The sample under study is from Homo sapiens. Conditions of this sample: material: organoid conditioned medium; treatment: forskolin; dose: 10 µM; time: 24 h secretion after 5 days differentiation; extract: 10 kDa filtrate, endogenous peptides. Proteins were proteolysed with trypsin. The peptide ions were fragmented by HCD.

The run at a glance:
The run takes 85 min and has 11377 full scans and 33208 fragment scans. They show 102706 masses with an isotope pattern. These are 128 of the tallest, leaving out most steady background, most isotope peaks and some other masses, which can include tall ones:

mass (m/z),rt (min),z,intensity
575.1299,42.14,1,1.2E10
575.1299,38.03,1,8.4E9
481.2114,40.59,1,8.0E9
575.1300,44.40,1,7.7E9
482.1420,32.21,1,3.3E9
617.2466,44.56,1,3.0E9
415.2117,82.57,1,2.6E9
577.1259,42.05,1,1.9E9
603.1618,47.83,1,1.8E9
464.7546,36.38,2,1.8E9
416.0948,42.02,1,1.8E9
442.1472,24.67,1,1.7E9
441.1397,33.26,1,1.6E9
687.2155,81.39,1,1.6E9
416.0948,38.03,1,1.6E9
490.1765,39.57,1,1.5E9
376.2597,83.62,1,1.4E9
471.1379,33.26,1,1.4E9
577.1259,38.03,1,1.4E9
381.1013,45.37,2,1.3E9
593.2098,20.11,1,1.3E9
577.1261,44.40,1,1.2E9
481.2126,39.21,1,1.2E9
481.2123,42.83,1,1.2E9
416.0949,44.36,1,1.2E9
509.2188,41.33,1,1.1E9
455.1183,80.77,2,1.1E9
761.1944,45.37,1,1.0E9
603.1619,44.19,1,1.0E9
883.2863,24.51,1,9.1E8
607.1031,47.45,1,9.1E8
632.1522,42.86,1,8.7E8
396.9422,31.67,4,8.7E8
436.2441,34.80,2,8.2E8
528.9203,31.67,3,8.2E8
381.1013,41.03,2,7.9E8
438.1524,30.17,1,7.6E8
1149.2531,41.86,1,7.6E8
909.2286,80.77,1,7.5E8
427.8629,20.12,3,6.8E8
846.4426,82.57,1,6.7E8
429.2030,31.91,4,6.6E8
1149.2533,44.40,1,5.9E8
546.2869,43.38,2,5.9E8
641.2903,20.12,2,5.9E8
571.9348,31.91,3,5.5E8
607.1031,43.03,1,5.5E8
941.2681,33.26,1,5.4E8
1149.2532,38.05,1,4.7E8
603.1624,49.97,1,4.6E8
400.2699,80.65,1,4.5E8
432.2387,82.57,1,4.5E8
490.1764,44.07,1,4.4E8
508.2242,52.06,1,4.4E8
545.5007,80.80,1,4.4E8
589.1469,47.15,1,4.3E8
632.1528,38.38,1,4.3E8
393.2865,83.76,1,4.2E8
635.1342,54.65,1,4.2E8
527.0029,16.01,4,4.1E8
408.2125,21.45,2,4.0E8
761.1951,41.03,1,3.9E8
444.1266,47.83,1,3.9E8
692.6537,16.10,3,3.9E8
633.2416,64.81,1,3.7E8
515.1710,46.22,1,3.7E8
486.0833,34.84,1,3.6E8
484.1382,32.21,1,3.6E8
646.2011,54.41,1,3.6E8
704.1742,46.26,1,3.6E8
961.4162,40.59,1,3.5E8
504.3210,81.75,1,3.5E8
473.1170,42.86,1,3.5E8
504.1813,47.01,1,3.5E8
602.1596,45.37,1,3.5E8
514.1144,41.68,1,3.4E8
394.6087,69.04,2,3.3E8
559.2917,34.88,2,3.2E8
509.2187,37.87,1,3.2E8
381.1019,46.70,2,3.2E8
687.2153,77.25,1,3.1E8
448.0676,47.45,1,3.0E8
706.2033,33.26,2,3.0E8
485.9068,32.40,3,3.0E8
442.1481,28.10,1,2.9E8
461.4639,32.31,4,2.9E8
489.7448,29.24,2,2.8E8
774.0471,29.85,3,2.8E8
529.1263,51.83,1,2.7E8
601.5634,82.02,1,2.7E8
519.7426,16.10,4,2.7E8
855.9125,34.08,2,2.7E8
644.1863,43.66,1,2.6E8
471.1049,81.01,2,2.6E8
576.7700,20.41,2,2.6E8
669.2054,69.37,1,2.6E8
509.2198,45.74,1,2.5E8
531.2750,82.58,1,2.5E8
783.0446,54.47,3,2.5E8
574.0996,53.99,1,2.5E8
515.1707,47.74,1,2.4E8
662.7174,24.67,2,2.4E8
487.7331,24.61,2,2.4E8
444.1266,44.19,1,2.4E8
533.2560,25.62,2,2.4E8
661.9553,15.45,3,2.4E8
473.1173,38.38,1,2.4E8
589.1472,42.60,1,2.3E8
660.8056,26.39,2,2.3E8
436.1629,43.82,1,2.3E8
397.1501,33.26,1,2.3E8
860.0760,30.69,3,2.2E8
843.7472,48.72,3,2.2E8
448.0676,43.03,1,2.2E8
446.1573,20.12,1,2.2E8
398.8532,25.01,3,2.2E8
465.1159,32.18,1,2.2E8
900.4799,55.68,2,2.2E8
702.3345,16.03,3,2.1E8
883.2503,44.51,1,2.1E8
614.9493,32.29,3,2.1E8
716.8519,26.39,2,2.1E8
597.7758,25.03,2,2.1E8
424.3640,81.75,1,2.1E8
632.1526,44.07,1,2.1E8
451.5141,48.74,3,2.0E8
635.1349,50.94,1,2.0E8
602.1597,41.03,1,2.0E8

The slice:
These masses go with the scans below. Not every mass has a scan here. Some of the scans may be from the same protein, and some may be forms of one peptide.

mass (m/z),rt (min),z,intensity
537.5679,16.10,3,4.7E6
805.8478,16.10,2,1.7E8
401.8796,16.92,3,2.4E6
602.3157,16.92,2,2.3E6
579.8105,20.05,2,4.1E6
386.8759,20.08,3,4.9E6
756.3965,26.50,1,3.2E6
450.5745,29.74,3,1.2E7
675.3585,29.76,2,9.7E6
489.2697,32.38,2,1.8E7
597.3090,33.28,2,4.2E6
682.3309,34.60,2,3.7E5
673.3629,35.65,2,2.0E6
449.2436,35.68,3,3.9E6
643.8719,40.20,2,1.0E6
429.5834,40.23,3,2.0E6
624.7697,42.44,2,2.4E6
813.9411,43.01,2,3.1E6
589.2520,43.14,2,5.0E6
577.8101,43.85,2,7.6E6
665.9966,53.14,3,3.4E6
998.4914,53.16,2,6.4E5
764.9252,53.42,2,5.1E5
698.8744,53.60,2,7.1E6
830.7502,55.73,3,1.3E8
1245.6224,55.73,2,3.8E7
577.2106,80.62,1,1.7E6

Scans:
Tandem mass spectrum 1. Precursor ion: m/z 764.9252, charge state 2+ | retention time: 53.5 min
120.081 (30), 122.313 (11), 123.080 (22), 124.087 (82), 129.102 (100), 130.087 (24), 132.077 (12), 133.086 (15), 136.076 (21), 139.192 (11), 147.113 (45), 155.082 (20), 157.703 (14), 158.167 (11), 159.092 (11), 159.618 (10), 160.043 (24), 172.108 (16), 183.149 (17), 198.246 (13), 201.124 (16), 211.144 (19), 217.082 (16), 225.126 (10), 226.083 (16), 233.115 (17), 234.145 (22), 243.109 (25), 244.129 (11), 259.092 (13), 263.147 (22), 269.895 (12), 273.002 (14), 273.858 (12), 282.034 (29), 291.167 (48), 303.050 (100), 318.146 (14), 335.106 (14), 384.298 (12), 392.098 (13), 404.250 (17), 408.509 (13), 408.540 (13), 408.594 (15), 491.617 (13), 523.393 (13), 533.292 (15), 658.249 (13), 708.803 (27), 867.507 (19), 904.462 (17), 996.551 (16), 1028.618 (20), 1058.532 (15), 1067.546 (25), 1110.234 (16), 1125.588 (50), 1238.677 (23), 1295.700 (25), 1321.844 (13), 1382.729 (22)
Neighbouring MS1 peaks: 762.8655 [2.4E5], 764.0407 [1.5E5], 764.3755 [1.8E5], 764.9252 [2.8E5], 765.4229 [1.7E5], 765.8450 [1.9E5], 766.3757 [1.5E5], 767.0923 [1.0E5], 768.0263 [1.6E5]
Candidate: NQLLRIEEELGSK, 99%
Annotation:
129.102,y1-18
130.087,y1-17
147.113,y1
226.083,b2-17
234.145,y2
243.109,b2
291.167,y3
404.250,y4
533.292,y5
867.507,b7
904.462,y8
996.551,b8
1125.588,b9
1238.677,b10
1295.700,b11
1382.729,b12

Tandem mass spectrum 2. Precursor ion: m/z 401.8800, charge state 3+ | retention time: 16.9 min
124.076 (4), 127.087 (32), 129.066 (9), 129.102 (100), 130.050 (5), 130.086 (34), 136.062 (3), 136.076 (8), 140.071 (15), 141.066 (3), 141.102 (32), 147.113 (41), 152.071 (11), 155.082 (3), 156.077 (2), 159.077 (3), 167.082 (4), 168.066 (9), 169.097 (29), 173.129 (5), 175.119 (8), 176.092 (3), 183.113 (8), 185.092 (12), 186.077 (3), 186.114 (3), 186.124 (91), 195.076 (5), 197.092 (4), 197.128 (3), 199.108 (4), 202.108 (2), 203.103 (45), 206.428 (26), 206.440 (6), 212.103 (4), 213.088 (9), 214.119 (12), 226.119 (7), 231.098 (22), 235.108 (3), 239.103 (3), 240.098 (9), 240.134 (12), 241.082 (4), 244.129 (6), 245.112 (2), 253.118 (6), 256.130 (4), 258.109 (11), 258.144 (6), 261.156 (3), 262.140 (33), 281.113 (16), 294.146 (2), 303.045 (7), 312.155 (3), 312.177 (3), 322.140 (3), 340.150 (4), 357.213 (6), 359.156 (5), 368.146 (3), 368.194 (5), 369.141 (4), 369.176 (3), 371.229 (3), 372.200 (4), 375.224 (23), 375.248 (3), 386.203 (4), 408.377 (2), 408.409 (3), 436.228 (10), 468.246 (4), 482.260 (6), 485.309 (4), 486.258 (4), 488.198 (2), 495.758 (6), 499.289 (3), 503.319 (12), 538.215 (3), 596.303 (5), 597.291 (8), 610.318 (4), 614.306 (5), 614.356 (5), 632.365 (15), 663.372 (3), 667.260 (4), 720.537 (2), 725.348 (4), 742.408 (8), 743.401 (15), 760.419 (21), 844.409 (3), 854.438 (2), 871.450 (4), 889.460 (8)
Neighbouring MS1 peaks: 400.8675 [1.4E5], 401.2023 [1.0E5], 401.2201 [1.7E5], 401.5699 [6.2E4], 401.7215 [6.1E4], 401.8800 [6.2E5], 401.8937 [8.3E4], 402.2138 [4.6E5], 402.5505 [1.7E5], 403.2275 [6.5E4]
Candidate: NVTEQEKIDK, 99%
Annotation:
129.102,y1-18
130.086,y1-17
147.113,y1
186.124,a2
197.092,b2-17
214.119,b2
244.129,y2-18
245.112,y2-17
262.140,y2
357.213,y3-18
359.156,internal-TEQ
368.194,internal-QEK-18
371.229,internal-EKI
372.200,y6-17(2+)
375.224,y3
386.203,internal-QEK
436.228,y7-18(2+)
485.309,y4-18
486.258,internal-EKID
488.198,internal-TEQE
495.758,y8(2+)
499.289,internal-QEKI
503.319,y4
614.356,y5-18
632.365,y5
742.408,y6-18
743.401,y6-17
760.419,y6
871.450,y7-18
889.460,y7

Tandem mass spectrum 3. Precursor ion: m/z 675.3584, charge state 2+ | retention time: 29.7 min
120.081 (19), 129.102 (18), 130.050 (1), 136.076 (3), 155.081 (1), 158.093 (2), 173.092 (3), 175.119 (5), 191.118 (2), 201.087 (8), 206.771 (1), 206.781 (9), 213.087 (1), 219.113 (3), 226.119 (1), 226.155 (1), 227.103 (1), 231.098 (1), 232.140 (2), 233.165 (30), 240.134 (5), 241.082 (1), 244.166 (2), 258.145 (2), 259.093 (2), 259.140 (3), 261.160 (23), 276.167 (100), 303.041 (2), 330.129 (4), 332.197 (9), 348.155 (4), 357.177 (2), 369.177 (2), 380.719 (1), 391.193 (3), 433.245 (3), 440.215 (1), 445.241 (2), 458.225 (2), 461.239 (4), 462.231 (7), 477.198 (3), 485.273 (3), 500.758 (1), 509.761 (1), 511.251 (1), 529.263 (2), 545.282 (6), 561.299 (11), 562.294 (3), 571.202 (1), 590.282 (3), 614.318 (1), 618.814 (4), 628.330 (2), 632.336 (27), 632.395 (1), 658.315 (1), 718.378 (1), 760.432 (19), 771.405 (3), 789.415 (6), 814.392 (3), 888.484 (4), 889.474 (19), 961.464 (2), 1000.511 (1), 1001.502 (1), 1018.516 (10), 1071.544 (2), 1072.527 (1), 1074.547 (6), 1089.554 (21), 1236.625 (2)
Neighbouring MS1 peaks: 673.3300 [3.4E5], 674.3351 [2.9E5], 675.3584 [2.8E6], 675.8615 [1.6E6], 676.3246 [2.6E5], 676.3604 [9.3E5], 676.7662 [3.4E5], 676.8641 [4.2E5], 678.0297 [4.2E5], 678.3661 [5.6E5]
Candidate: LFAEEKAVADTR, 99%
Annotation:
120.081,imm(F)
158.093,y1-17
173.092,internal-AE-28
175.119,y1
191.118,internal-FA-28
201.087,internal-AE
219.113,internal-FA
231.098,internal-EE-28
233.165,a2
240.134,internal-EK-18
241.082,internal-EE-18
258.145,internal-EK
259.093,internal-EE
259.140,y2-17
261.160,b2
276.167,y2
330.129,internal-AEE
332.197,b3
348.155,internal-FAE
357.177,internal-AVAD
380.719,y7(2+)
391.193,y3
433.245,a4
445.241,y8(2+)
458.225,internal-AEEK
461.239,b4
462.231,y4
477.198,internal-FAEE
500.758,y9-18(2+)
509.761,y9(2+)
529.263,b10-17(2+)
545.282,y10(2+)
561.299,y5
590.282,b5
618.814,y11(2+)
632.336,y6
718.378,b6
760.432,y7
771.405,b7-18
789.415,b7
888.484,b8
889.474,y8
1000.511,y9-18
1018.516,y9
1071.544,y10-18
1072.527,y10-17
1074.547,b10
1089.554,y10
1236.625,y11

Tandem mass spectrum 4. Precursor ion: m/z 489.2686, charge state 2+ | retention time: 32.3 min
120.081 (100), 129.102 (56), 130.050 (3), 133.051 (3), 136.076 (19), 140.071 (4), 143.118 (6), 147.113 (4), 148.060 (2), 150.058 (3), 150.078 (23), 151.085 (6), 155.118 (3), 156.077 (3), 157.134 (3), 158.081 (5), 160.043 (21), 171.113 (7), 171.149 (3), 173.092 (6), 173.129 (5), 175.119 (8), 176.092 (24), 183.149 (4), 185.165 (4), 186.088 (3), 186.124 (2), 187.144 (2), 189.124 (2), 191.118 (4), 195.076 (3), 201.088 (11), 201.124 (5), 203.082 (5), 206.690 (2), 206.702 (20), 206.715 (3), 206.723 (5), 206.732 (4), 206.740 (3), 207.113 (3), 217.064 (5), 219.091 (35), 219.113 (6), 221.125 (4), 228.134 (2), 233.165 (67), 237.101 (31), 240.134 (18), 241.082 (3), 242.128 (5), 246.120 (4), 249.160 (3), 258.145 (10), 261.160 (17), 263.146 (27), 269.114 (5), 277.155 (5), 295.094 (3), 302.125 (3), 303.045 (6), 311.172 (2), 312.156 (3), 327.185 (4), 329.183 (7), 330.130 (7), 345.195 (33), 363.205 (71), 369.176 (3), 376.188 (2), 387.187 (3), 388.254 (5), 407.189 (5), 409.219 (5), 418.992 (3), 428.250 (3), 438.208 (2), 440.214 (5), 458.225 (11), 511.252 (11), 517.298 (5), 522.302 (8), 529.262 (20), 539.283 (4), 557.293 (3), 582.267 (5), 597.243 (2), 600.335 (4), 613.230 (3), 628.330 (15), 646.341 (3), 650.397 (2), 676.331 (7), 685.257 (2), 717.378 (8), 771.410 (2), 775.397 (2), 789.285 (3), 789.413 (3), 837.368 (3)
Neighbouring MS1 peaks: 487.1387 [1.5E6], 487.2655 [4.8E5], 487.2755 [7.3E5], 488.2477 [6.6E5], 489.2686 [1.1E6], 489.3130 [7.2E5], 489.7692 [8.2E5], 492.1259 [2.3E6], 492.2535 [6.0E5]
Against scan 3, the neutral mass is about 372.18 Da lighter. Shared peaks include scan 3's b2 and b7. Shifted by that mass: that scan's y5 to 189.124 (y2 here), y7 to 388.254 (y4 here), y8 to 517.298 (y5 here), y9 to 646.341 (y6 here), y10 to 717.378 (y7 here).
Candidate: LFAEEKAVA, 65%
Annotation:
120.081,imm(F)
171.113,y2-18
189.124,y2
233.165,a2
261.160,b2
311.172,internal-EKA-18
329.183,internal-EKA
330.130,internal-AEE
369.176,internal-EEK-18
387.187,internal-EEK
388.254,y4
428.250,internal-EKAV
458.225,internal-AEEK
517.298,y5
628.330,y6-18
646.341,y6
717.378,y7
771.410,b7-18
789.413,b7

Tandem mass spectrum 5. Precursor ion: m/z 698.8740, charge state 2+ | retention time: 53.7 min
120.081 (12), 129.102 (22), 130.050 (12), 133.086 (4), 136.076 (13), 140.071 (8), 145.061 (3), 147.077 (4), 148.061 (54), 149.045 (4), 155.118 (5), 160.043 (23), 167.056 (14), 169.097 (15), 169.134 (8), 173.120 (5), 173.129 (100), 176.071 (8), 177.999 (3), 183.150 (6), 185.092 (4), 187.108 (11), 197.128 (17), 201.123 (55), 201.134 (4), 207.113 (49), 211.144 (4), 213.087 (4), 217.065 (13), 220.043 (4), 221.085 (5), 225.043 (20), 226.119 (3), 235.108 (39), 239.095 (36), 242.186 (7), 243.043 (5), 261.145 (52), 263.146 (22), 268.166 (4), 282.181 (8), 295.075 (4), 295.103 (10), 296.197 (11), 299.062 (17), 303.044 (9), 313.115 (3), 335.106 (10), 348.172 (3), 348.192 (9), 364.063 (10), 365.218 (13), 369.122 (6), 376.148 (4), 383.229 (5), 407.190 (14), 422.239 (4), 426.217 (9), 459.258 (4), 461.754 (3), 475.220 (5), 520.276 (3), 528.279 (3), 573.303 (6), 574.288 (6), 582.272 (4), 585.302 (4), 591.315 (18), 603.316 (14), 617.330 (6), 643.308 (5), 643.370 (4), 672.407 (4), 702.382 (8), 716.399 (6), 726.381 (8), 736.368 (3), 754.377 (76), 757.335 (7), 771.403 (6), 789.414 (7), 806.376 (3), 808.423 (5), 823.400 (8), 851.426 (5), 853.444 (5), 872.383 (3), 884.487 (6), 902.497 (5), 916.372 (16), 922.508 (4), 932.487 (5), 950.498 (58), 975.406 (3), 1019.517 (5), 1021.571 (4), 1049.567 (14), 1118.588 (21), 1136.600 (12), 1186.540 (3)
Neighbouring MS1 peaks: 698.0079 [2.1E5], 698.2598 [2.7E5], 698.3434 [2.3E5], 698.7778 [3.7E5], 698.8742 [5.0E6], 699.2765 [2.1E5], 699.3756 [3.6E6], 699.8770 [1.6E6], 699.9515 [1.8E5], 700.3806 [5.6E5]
Candidate: SFIKDYPVVSIE, 99%
Annotation:
120.081,imm(F)
130.050,y1-18
136.076,imm(Y)
148.061,y1
207.113,a2
235.108,b2
261.145,y2
296.197,internal-PVV
348.172,y3
348.192,b3
376.148,internal-DYP
383.229,internal-PVVS
407.190,internal-KDY
426.217,b7(2+)
459.258,b4-17
475.220,internal-DYPV
520.276,internal-IKDY
573.303,b5-18
574.288,b5-17
591.315,b5
643.370,y6
726.381,a6
736.368,b6-18
754.377,b6
851.426,b7
922.508,a8
932.487,b8-18
950.498,b8
1021.571,a9
1049.567,b9
1118.588,b10-18
1136.600,b10

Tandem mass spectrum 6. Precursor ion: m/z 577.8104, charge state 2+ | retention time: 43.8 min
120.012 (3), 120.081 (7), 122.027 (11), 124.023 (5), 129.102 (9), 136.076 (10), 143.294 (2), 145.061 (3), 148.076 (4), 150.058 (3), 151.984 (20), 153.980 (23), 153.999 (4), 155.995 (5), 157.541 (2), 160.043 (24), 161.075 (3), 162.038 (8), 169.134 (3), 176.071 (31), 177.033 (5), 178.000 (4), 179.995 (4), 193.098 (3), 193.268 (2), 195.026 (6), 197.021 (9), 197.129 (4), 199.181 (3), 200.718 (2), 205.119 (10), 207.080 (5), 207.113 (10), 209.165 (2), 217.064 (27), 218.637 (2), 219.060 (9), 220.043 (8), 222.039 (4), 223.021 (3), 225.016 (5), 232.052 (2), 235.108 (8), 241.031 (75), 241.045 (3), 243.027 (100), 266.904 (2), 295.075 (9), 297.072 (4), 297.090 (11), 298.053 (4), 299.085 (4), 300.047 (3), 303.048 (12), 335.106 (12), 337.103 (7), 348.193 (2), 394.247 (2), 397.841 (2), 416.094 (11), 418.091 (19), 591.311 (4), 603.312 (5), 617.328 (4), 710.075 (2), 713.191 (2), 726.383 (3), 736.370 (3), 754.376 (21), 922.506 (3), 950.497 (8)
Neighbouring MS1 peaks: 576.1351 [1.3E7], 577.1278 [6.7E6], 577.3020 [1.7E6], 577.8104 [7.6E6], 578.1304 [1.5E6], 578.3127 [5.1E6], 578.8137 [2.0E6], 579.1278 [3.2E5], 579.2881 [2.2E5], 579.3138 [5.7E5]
Relative to scan 5, the neutral mass is about 242.13 Da lighter. Shared peaks include scan 5's b2, b3, b5, b6 and b8.
Candidate: SFIKDYPVVS, 55%
Annotation:
120.081,imm(F)
136.076,imm(Y)
205.119,y2
207.113,a2
235.108,b2
348.193,b3
591.311,b5
726.383,a6
736.370,b6-18
754.376,b6
922.506,a8
950.497,b8

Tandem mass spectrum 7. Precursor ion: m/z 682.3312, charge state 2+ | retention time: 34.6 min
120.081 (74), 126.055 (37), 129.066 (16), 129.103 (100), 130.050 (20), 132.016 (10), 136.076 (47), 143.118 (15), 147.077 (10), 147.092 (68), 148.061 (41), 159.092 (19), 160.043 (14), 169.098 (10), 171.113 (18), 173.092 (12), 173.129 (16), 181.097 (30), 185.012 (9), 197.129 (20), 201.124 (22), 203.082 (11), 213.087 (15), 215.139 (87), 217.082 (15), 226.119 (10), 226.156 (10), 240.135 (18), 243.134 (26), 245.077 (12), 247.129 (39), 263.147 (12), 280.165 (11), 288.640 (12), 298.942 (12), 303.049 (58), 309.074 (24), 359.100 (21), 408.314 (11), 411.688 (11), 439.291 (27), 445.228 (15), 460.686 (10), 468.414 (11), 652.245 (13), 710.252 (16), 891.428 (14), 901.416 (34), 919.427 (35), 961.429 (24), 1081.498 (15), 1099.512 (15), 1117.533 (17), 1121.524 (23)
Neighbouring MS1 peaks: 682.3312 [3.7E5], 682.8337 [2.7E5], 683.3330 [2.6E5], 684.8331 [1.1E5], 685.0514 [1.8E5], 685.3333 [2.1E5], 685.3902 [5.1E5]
Candidate: EIFDSRGNPTVE, 65%
Annotation:
120.081,imm(F)
130.050,y1-18
148.061,y1
215.139,a2
243.134,b2
247.129,y2
445.228,y4
891.428,a8
901.416,b8-18
919.427,b8
1099.512,b10-18
1117.533,b10
1121.524,y10

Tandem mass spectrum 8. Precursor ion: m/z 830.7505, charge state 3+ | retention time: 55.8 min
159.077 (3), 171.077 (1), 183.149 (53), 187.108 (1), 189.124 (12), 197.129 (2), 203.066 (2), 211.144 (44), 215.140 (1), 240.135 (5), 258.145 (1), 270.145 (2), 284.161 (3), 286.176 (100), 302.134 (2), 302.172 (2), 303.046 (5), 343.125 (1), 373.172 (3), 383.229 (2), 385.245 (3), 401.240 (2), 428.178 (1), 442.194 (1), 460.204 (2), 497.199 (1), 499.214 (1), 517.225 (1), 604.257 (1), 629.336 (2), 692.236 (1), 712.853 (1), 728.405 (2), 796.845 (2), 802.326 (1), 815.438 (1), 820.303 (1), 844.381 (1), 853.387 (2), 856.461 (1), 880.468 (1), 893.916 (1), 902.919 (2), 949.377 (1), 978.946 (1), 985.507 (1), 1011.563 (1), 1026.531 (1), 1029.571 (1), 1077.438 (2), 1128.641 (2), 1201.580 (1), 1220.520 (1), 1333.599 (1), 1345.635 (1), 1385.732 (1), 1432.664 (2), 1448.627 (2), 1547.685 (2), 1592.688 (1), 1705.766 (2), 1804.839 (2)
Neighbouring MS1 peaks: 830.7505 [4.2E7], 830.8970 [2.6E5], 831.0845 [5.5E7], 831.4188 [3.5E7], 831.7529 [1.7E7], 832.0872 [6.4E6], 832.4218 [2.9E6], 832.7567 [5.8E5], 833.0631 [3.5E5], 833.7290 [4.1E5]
Candidate: ASVDSGSSEEQGGSSRALVSTLVPLG, 99%
Annotation:
159.077,b2
183.149,internal-PL-28
187.108,internal-SV
189.124,y2
197.129,internal-VP
203.066,internal-DS
211.144,internal-PL
215.140,internal-TL
240.135,b3-18
258.145,b3
284.161,internal-STL-18
286.176,y3
302.134,internal-SVD
302.172,internal-STL
373.172,b4
385.245,y4
401.240,internal-LVST
442.194,b5-18
460.204,b5
499.214,b6-18
517.225,b6
604.257,b7
796.845,b17(2+)
802.326,b9-18
844.381,b18-18(2+)
853.387,b18(2+)
893.916,b19-18(2+)
902.919,b19(2+)
949.377,b10
1077.438,b11
1201.580,y25-17(2+)
1592.688,b17
1705.766,b18
1804.839,b19

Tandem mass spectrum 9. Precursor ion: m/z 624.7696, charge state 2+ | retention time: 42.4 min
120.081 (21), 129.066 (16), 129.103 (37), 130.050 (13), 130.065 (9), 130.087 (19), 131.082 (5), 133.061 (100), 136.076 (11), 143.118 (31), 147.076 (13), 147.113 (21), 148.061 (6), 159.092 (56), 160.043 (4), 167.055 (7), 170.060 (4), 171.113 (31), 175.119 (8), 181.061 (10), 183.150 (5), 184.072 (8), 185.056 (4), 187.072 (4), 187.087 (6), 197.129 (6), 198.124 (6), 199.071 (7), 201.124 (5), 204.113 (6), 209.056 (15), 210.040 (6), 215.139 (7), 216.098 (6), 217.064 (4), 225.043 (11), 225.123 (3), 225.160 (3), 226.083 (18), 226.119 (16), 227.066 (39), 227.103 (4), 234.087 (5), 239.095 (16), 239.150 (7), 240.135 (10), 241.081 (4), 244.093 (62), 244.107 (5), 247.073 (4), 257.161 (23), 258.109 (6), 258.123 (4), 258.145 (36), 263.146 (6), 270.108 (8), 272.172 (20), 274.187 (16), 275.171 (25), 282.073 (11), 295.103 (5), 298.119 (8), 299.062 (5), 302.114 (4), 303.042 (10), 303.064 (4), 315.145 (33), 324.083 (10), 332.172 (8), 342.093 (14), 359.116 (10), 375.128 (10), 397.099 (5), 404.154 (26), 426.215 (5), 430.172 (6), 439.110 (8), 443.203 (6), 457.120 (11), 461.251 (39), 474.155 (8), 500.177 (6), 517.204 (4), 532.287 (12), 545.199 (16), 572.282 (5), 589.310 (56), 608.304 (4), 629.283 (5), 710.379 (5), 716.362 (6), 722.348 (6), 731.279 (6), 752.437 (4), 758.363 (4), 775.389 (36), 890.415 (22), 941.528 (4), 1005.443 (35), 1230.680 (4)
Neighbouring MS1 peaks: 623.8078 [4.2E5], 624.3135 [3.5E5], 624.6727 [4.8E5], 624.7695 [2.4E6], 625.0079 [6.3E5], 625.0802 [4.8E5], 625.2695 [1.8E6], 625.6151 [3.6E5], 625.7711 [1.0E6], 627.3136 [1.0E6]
Candidate: DQDDWGAWQK, 99%
Annotation:
129.103,y1-18
130.087,y1-17
147.113,y1
159.092,imm(W)
216.098,a2
226.083,b2-18
227.066,b2-17
244.093,b2
257.161,y2-18
258.145,y2-17
275.171,y2
315.145,internal-WGA
342.093,b3-17
359.116,b3
430.172,internal-DWGA
443.203,internal-GAWQ
457.120,b4-17
461.251,y3
532.287,y4
545.199,internal-QDDW
572.282,y5-17
589.310,y5
758.363,y6-17
775.389,y6
890.415,y7
1005.443,y8

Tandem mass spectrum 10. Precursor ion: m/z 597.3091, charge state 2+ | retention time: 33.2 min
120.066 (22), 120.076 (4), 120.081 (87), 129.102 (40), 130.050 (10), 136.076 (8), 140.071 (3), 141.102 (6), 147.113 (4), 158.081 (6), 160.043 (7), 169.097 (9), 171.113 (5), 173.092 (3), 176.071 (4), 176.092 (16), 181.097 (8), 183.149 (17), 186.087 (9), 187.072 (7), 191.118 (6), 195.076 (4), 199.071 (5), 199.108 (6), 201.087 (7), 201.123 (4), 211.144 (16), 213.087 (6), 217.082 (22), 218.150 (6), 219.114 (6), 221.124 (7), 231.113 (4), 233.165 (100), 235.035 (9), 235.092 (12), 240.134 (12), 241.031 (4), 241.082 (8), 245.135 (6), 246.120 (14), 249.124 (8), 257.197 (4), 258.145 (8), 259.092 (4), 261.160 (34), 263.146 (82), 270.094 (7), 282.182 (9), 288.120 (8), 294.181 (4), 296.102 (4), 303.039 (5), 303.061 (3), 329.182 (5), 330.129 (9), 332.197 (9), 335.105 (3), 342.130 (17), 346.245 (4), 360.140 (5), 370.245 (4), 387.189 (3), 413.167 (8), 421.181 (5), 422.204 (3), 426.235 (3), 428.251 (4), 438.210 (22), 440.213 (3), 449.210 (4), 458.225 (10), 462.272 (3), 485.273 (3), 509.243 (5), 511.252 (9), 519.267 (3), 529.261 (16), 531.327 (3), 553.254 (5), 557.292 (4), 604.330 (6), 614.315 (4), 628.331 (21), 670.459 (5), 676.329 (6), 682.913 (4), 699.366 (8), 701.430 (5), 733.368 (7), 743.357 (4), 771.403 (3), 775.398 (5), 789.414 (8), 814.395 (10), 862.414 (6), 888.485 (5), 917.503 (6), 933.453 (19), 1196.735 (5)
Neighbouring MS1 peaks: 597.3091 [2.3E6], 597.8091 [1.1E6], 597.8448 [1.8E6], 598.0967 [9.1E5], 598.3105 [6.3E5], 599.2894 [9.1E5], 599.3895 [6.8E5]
Against scan 3, this peptide measures about 156.10 Da lighter. The peaks in common include scan 3's b2, b3, b7 and b8. Shifted by that mass: scan 3's y2 to 120.066 (y1 here), y3 to 235.092 (y2 here), y7 to 604.330 (y6 here), y8 to 733.368 (y7 here), y9 to 862.414 (y8 here).
Candidate: LFAEEKAVADT, 99%
Annotation:
120.066,y1
120.081,imm(F)
217.082,y2-18
233.165,a2
235.092,y2
261.160,b2
288.120,y3-18
329.182,internal-EKA
330.129,internal-AEE
332.197,b3
370.245,internal-KAVA
387.189,y4-18
428.251,internal-EKAV
458.225,y5-18
529.261,b10-17(2+)
604.330,y6
733.368,y7
771.403,b7-18
789.414,b7
862.414,y8
888.485,b8
933.453,y9

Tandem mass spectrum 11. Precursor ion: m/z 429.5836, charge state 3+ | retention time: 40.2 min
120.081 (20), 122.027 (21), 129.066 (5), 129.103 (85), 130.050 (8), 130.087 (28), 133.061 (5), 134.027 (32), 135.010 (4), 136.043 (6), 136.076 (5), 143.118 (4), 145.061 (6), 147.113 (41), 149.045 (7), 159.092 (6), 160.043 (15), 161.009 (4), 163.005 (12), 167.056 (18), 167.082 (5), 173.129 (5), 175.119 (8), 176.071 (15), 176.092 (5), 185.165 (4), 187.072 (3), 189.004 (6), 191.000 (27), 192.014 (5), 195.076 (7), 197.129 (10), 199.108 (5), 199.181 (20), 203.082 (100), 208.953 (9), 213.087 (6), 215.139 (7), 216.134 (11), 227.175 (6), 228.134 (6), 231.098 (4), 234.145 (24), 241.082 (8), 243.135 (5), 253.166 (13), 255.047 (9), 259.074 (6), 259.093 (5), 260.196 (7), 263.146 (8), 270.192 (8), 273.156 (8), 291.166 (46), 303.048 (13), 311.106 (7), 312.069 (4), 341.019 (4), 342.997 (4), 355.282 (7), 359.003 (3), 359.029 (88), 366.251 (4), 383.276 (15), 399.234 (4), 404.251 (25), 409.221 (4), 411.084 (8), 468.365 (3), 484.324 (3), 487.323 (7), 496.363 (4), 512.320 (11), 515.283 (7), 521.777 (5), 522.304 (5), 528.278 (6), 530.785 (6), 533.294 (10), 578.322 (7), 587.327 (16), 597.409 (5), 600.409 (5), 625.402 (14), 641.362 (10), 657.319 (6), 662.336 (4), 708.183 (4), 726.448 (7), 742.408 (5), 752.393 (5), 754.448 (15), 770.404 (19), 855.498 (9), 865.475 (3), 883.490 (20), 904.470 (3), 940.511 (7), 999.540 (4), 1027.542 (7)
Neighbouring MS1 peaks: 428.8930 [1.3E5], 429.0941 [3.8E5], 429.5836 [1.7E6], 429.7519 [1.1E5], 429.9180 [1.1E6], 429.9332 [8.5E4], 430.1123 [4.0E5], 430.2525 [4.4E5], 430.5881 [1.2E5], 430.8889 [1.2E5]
Relative to scan 1, this peptide measures about 242.11 Da lighter. Recurring here: that scan's y1, y2, y3, y4, y5 and y8. Shifted by that mass: that scan's b7 to 625.402 (b5 here), b8 to 754.448 (b6 here), b9 to 883.490 (b7 here).
Candidate: LLRIEEELGSK, 99%
Annotation:
129.103,y1-18
130.087,y1-17
147.113,y1
199.181,a2
216.134,y2-18
227.175,b2
234.145,y2
273.156,y3-18
291.166,y3
355.282,a3
366.251,b3-17
383.276,b3
399.234,internal-RIE
404.251,y4
468.365,a4
496.363,b4
512.320,internal-LRIE
515.283,y5-18
521.777,y9-18(2+)
528.278,internal-RIEE
530.785,y9(2+)
533.294,y5
578.322,y10-18(2+)
587.327,y10(2+)
597.409,a5
625.402,b5
662.336,y6
726.448,a6
754.448,b6
855.498,a7
865.475,b7-18
883.490,b7
904.470,y8

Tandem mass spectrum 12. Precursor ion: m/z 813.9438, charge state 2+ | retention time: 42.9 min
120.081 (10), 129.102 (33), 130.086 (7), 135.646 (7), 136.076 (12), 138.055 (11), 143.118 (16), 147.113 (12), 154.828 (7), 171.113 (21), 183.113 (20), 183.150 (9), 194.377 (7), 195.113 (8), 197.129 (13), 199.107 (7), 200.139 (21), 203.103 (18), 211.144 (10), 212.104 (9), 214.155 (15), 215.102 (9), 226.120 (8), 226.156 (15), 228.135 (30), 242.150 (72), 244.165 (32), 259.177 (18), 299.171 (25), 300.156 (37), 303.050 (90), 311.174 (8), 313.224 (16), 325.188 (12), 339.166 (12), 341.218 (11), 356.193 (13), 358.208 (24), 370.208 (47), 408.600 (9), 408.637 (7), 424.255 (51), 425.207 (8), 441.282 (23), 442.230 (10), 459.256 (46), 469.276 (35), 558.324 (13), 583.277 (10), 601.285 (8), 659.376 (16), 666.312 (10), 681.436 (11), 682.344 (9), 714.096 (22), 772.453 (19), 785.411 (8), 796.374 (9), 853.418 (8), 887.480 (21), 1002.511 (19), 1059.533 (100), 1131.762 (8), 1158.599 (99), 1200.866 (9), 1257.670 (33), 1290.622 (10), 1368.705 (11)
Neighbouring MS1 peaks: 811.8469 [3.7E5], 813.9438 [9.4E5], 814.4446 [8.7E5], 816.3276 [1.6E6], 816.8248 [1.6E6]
Candidate: AGIQVVGDDLTVTNPK, 99%
Annotation:
129.102,y1-18
130.086,y1-17
143.118,internal-GI-28
147.113,y1
171.113,internal-GI
200.139,internal-QV-28
212.104,internal-NP
214.155,a3
226.156,y2-18
228.135,internal-QV
242.150,b3
244.165,y2
299.171,internal-GIQ
341.218,internal-IQV
358.208,y3
370.208,b4
441.282,a5
442.230,y4-17
459.256,y4
469.276,b5
558.324,y5
659.376,y6
772.453,y7
887.480,y8
1002.511,y9
1059.533,y10
1158.599,y11
1257.670,y12
1368.705,y13-17

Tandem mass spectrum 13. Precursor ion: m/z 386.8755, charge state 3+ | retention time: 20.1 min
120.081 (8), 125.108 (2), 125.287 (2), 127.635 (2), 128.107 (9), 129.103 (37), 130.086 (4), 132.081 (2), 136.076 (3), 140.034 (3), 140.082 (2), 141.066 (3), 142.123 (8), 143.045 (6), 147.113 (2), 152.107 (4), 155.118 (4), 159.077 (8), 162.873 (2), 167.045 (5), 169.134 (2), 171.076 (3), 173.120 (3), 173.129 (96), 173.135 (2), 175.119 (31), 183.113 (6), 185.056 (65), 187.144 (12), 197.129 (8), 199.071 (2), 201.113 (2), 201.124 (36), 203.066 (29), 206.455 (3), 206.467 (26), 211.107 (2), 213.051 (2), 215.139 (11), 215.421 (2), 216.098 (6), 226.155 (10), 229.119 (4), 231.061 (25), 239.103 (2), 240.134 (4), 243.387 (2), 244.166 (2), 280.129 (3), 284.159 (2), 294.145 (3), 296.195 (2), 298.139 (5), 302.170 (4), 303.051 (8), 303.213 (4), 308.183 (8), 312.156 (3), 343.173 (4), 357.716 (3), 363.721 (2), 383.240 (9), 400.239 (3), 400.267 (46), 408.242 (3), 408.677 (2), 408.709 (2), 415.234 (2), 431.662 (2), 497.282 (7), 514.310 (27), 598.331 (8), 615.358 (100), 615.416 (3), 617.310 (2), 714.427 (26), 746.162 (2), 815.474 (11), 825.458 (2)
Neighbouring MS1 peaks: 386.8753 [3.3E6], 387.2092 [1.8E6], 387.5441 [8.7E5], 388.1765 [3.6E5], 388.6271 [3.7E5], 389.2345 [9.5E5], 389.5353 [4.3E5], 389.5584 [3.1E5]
Candidate: DDLTVTNPKR, 99%
Annotation:
173.129,internal-TV-28
175.119,y1
183.113,internal-TV-18
187.144,internal-LT-28
197.129,internal-LT-18
201.124,internal-TV
203.066,a2
213.051,b2-18
215.139,internal-LT
216.098,internal-TN
226.155,internal-PK
229.119,internal-DL
231.061,b2
284.159,internal-TVT-18
302.170,internal-TVT
303.213,y2
308.183,y5(2+)
357.716,y6(2+)
383.240,y3-17
400.267,y3
408.242,y7(2+)
497.282,y4-17
514.310,y4
598.331,y5-17
615.358,y5
714.427,y6
815.474,y7

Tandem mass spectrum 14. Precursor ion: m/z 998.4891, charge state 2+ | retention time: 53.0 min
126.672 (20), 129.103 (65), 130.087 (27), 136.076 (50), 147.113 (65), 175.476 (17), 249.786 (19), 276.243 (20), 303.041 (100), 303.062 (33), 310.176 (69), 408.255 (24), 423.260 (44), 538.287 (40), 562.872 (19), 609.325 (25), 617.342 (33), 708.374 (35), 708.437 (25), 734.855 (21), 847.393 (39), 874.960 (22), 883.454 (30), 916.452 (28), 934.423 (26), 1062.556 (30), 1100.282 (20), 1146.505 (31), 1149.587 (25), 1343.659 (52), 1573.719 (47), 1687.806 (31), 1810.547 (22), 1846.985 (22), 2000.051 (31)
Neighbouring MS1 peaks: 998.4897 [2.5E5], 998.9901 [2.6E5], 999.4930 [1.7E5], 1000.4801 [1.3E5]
Candidate: DDPSRYISPDQLADLYK, 99%
Annotation:
129.103,y1-18
130.087,y1-17
136.076,imm(Y)
147.113,y1
310.176,y2
423.260,y3
538.287,y4
609.325,y5
617.342,internal-PSRYI
847.393,b7
883.454,y15(2+)
934.423,b8
1062.556,y9
1146.505,b10
1149.587,y10
1573.719,b14

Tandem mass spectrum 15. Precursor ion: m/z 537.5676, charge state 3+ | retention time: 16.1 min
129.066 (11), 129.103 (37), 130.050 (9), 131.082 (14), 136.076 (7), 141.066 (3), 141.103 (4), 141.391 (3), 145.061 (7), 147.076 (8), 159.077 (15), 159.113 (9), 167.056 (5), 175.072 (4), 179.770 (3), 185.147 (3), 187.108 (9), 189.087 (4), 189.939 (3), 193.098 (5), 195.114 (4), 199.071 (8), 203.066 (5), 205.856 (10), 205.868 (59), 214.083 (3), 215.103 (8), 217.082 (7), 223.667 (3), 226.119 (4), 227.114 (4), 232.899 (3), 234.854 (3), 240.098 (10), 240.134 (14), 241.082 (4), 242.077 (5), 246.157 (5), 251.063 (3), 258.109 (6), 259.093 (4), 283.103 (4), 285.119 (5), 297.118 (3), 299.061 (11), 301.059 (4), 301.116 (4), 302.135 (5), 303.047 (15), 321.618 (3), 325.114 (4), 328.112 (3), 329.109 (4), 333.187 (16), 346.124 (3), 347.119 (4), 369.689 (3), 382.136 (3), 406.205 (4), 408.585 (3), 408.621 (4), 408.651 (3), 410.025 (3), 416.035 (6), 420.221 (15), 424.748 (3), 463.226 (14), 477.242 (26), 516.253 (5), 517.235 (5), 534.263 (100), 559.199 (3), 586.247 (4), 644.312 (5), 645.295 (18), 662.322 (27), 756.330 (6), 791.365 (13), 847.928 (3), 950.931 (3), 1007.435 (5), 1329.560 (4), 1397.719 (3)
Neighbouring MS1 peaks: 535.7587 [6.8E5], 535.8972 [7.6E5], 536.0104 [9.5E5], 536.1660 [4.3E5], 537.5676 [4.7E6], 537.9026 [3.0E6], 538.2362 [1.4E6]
Candidate: ASVDSGSSEEQGGSSRA, 99%
Annotation:
131.082,a2
141.066,b2-18
145.061,internal-SG
147.076,internal-SS-28
159.077,b2
159.113,internal-SV-28
175.072,internal-SS
187.108,internal-SV
189.087,internal-SE-28
199.071,internal-SE-18
203.066,internal-DS
215.103,internal-VD
217.082,internal-SE
240.098,internal-EQ-18
240.134,b3-18
241.082,internal-EE-18
246.157,y2
258.109,internal-EQ
259.093,internal-EE
302.135,internal-SVD
328.112,internal-SEE-18
333.187,y3
346.124,internal-SEE
347.119,internal-DSGS
420.221,y4
477.242,y5
516.253,y6-18
534.263,y6
586.247,b7-18
644.312,y7-18
645.295,y7-17
662.322,y7
791.365,y8
1007.435,y10

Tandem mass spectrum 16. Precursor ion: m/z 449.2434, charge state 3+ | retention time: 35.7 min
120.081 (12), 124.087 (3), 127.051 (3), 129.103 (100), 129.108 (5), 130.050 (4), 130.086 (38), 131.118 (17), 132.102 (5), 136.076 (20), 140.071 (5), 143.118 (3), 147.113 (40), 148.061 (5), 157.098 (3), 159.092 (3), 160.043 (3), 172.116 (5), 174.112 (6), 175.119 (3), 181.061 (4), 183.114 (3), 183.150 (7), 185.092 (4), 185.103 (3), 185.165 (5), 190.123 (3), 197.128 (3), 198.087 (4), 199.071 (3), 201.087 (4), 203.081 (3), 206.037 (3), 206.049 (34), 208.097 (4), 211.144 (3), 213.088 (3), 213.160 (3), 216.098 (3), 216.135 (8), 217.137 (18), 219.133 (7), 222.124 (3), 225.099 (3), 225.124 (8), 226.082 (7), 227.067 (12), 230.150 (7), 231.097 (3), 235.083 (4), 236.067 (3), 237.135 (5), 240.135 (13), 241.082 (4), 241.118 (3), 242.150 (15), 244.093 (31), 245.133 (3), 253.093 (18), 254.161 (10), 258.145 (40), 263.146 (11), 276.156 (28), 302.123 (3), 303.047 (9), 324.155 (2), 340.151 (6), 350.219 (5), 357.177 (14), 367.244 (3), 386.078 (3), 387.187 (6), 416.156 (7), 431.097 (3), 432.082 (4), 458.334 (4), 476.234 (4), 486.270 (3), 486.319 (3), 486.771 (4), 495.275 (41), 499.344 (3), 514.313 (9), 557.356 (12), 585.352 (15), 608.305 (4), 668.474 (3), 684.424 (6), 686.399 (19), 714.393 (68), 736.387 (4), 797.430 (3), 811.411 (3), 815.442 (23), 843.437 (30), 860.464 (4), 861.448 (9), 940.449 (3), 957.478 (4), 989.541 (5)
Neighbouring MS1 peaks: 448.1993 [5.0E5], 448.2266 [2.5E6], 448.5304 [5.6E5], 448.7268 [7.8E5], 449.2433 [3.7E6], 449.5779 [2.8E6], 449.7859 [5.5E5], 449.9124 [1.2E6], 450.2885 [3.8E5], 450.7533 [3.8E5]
Candidate: IQDPRLFAEEK, 99%
Annotation:
120.081,imm(F)
129.103,y1-18
130.086,y1-17
147.113,y1
225.124,b2-17
242.150,b2
258.145,y2-18
276.156,y2
340.151,b3-17
357.177,b3
367.244,internal-PRL
387.187,y3-18
476.234,y4
486.270,y8-18(2+)
486.771,y8-18(2+) iso1
495.275,y8(2+)
514.313,internal-PRLF
585.352,internal-PRLFA
608.305,y10-17(2+)
714.393,internal-PRLFAE
736.387,y6
989.541,y8

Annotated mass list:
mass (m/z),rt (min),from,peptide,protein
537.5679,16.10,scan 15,ASVDSGSSEEQGGSSRA,PIGR
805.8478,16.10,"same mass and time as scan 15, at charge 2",ASVDSGSSEEQGGSSRA,PIGR
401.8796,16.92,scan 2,NVTEQEKIDK,ENO1
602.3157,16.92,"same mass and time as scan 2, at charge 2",NVTEQEKIDK,ENO1
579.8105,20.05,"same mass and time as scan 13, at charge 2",DDLTVTNPKR,ENO1 (or a close relative)
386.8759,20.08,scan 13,DDLTVTNPKR,ENO1 (or a close relative)
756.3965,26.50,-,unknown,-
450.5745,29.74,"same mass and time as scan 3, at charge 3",LFAEEKAVADTR,PIGR
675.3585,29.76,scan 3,LFAEEKAVADTR,PIGR
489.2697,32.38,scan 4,LFAEEKAVA (uncertain),"PIGR, if the peptide is right"
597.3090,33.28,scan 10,LFAEEKAVADT,PIGR
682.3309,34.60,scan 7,EIFDSRGNPTVE (uncertain),"ENO1, if the peptide is right"
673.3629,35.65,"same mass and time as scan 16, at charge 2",IQDPRLFAEEK,PIGR
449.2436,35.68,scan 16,IQDPRLFAEEK,PIGR
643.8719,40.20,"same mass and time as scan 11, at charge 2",LLRIEEELGSK,ENO1
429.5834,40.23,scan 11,LLRIEEELGSK,ENO1
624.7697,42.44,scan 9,DQDDWGAWQK,ENO1
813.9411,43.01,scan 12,AGIQVVGDDLTVTNPK,ENO1
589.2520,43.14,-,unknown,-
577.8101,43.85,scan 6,SFIKDYPVVS (uncertain),"ENO1, if the peptide is right"
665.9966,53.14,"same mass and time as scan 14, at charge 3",DDPSRYISPDQLADLYK,ENO1
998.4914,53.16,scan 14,DDPSRYISPDQLADLYK,ENO1
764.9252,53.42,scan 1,NQLLRIEEELGSK,ENO1
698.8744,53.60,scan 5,SFIKDYPVVSIE,ENO1
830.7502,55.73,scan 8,ASVDSGSSEEQGGSSRALVSTLVPLG,PIGR
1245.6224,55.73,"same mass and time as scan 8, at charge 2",ASVDSGSSEEQGGSSRALVSTLVPLG,PIGR
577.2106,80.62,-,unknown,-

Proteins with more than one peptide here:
- Scans 1, 2, 5, 9, 11, 12, 13 and 14: 8 peptides of Alpha-enolase (ENO1, P06733). These scans cover residues 83-92, 265-293, 297-306, 311-327 and 408-420 of its 434 residues. 1 of the peptides could also come from a close relative. Scans 6 and 7 may belong here too.
- Scans 3, 8, 10, 15 and 16: 5 peptides of Polymeric immunoglobulin receptor (PIGR, P01833). These scans cover residues 599-615 and 623-648 of its 764 residues. Scan 4 may belong here too.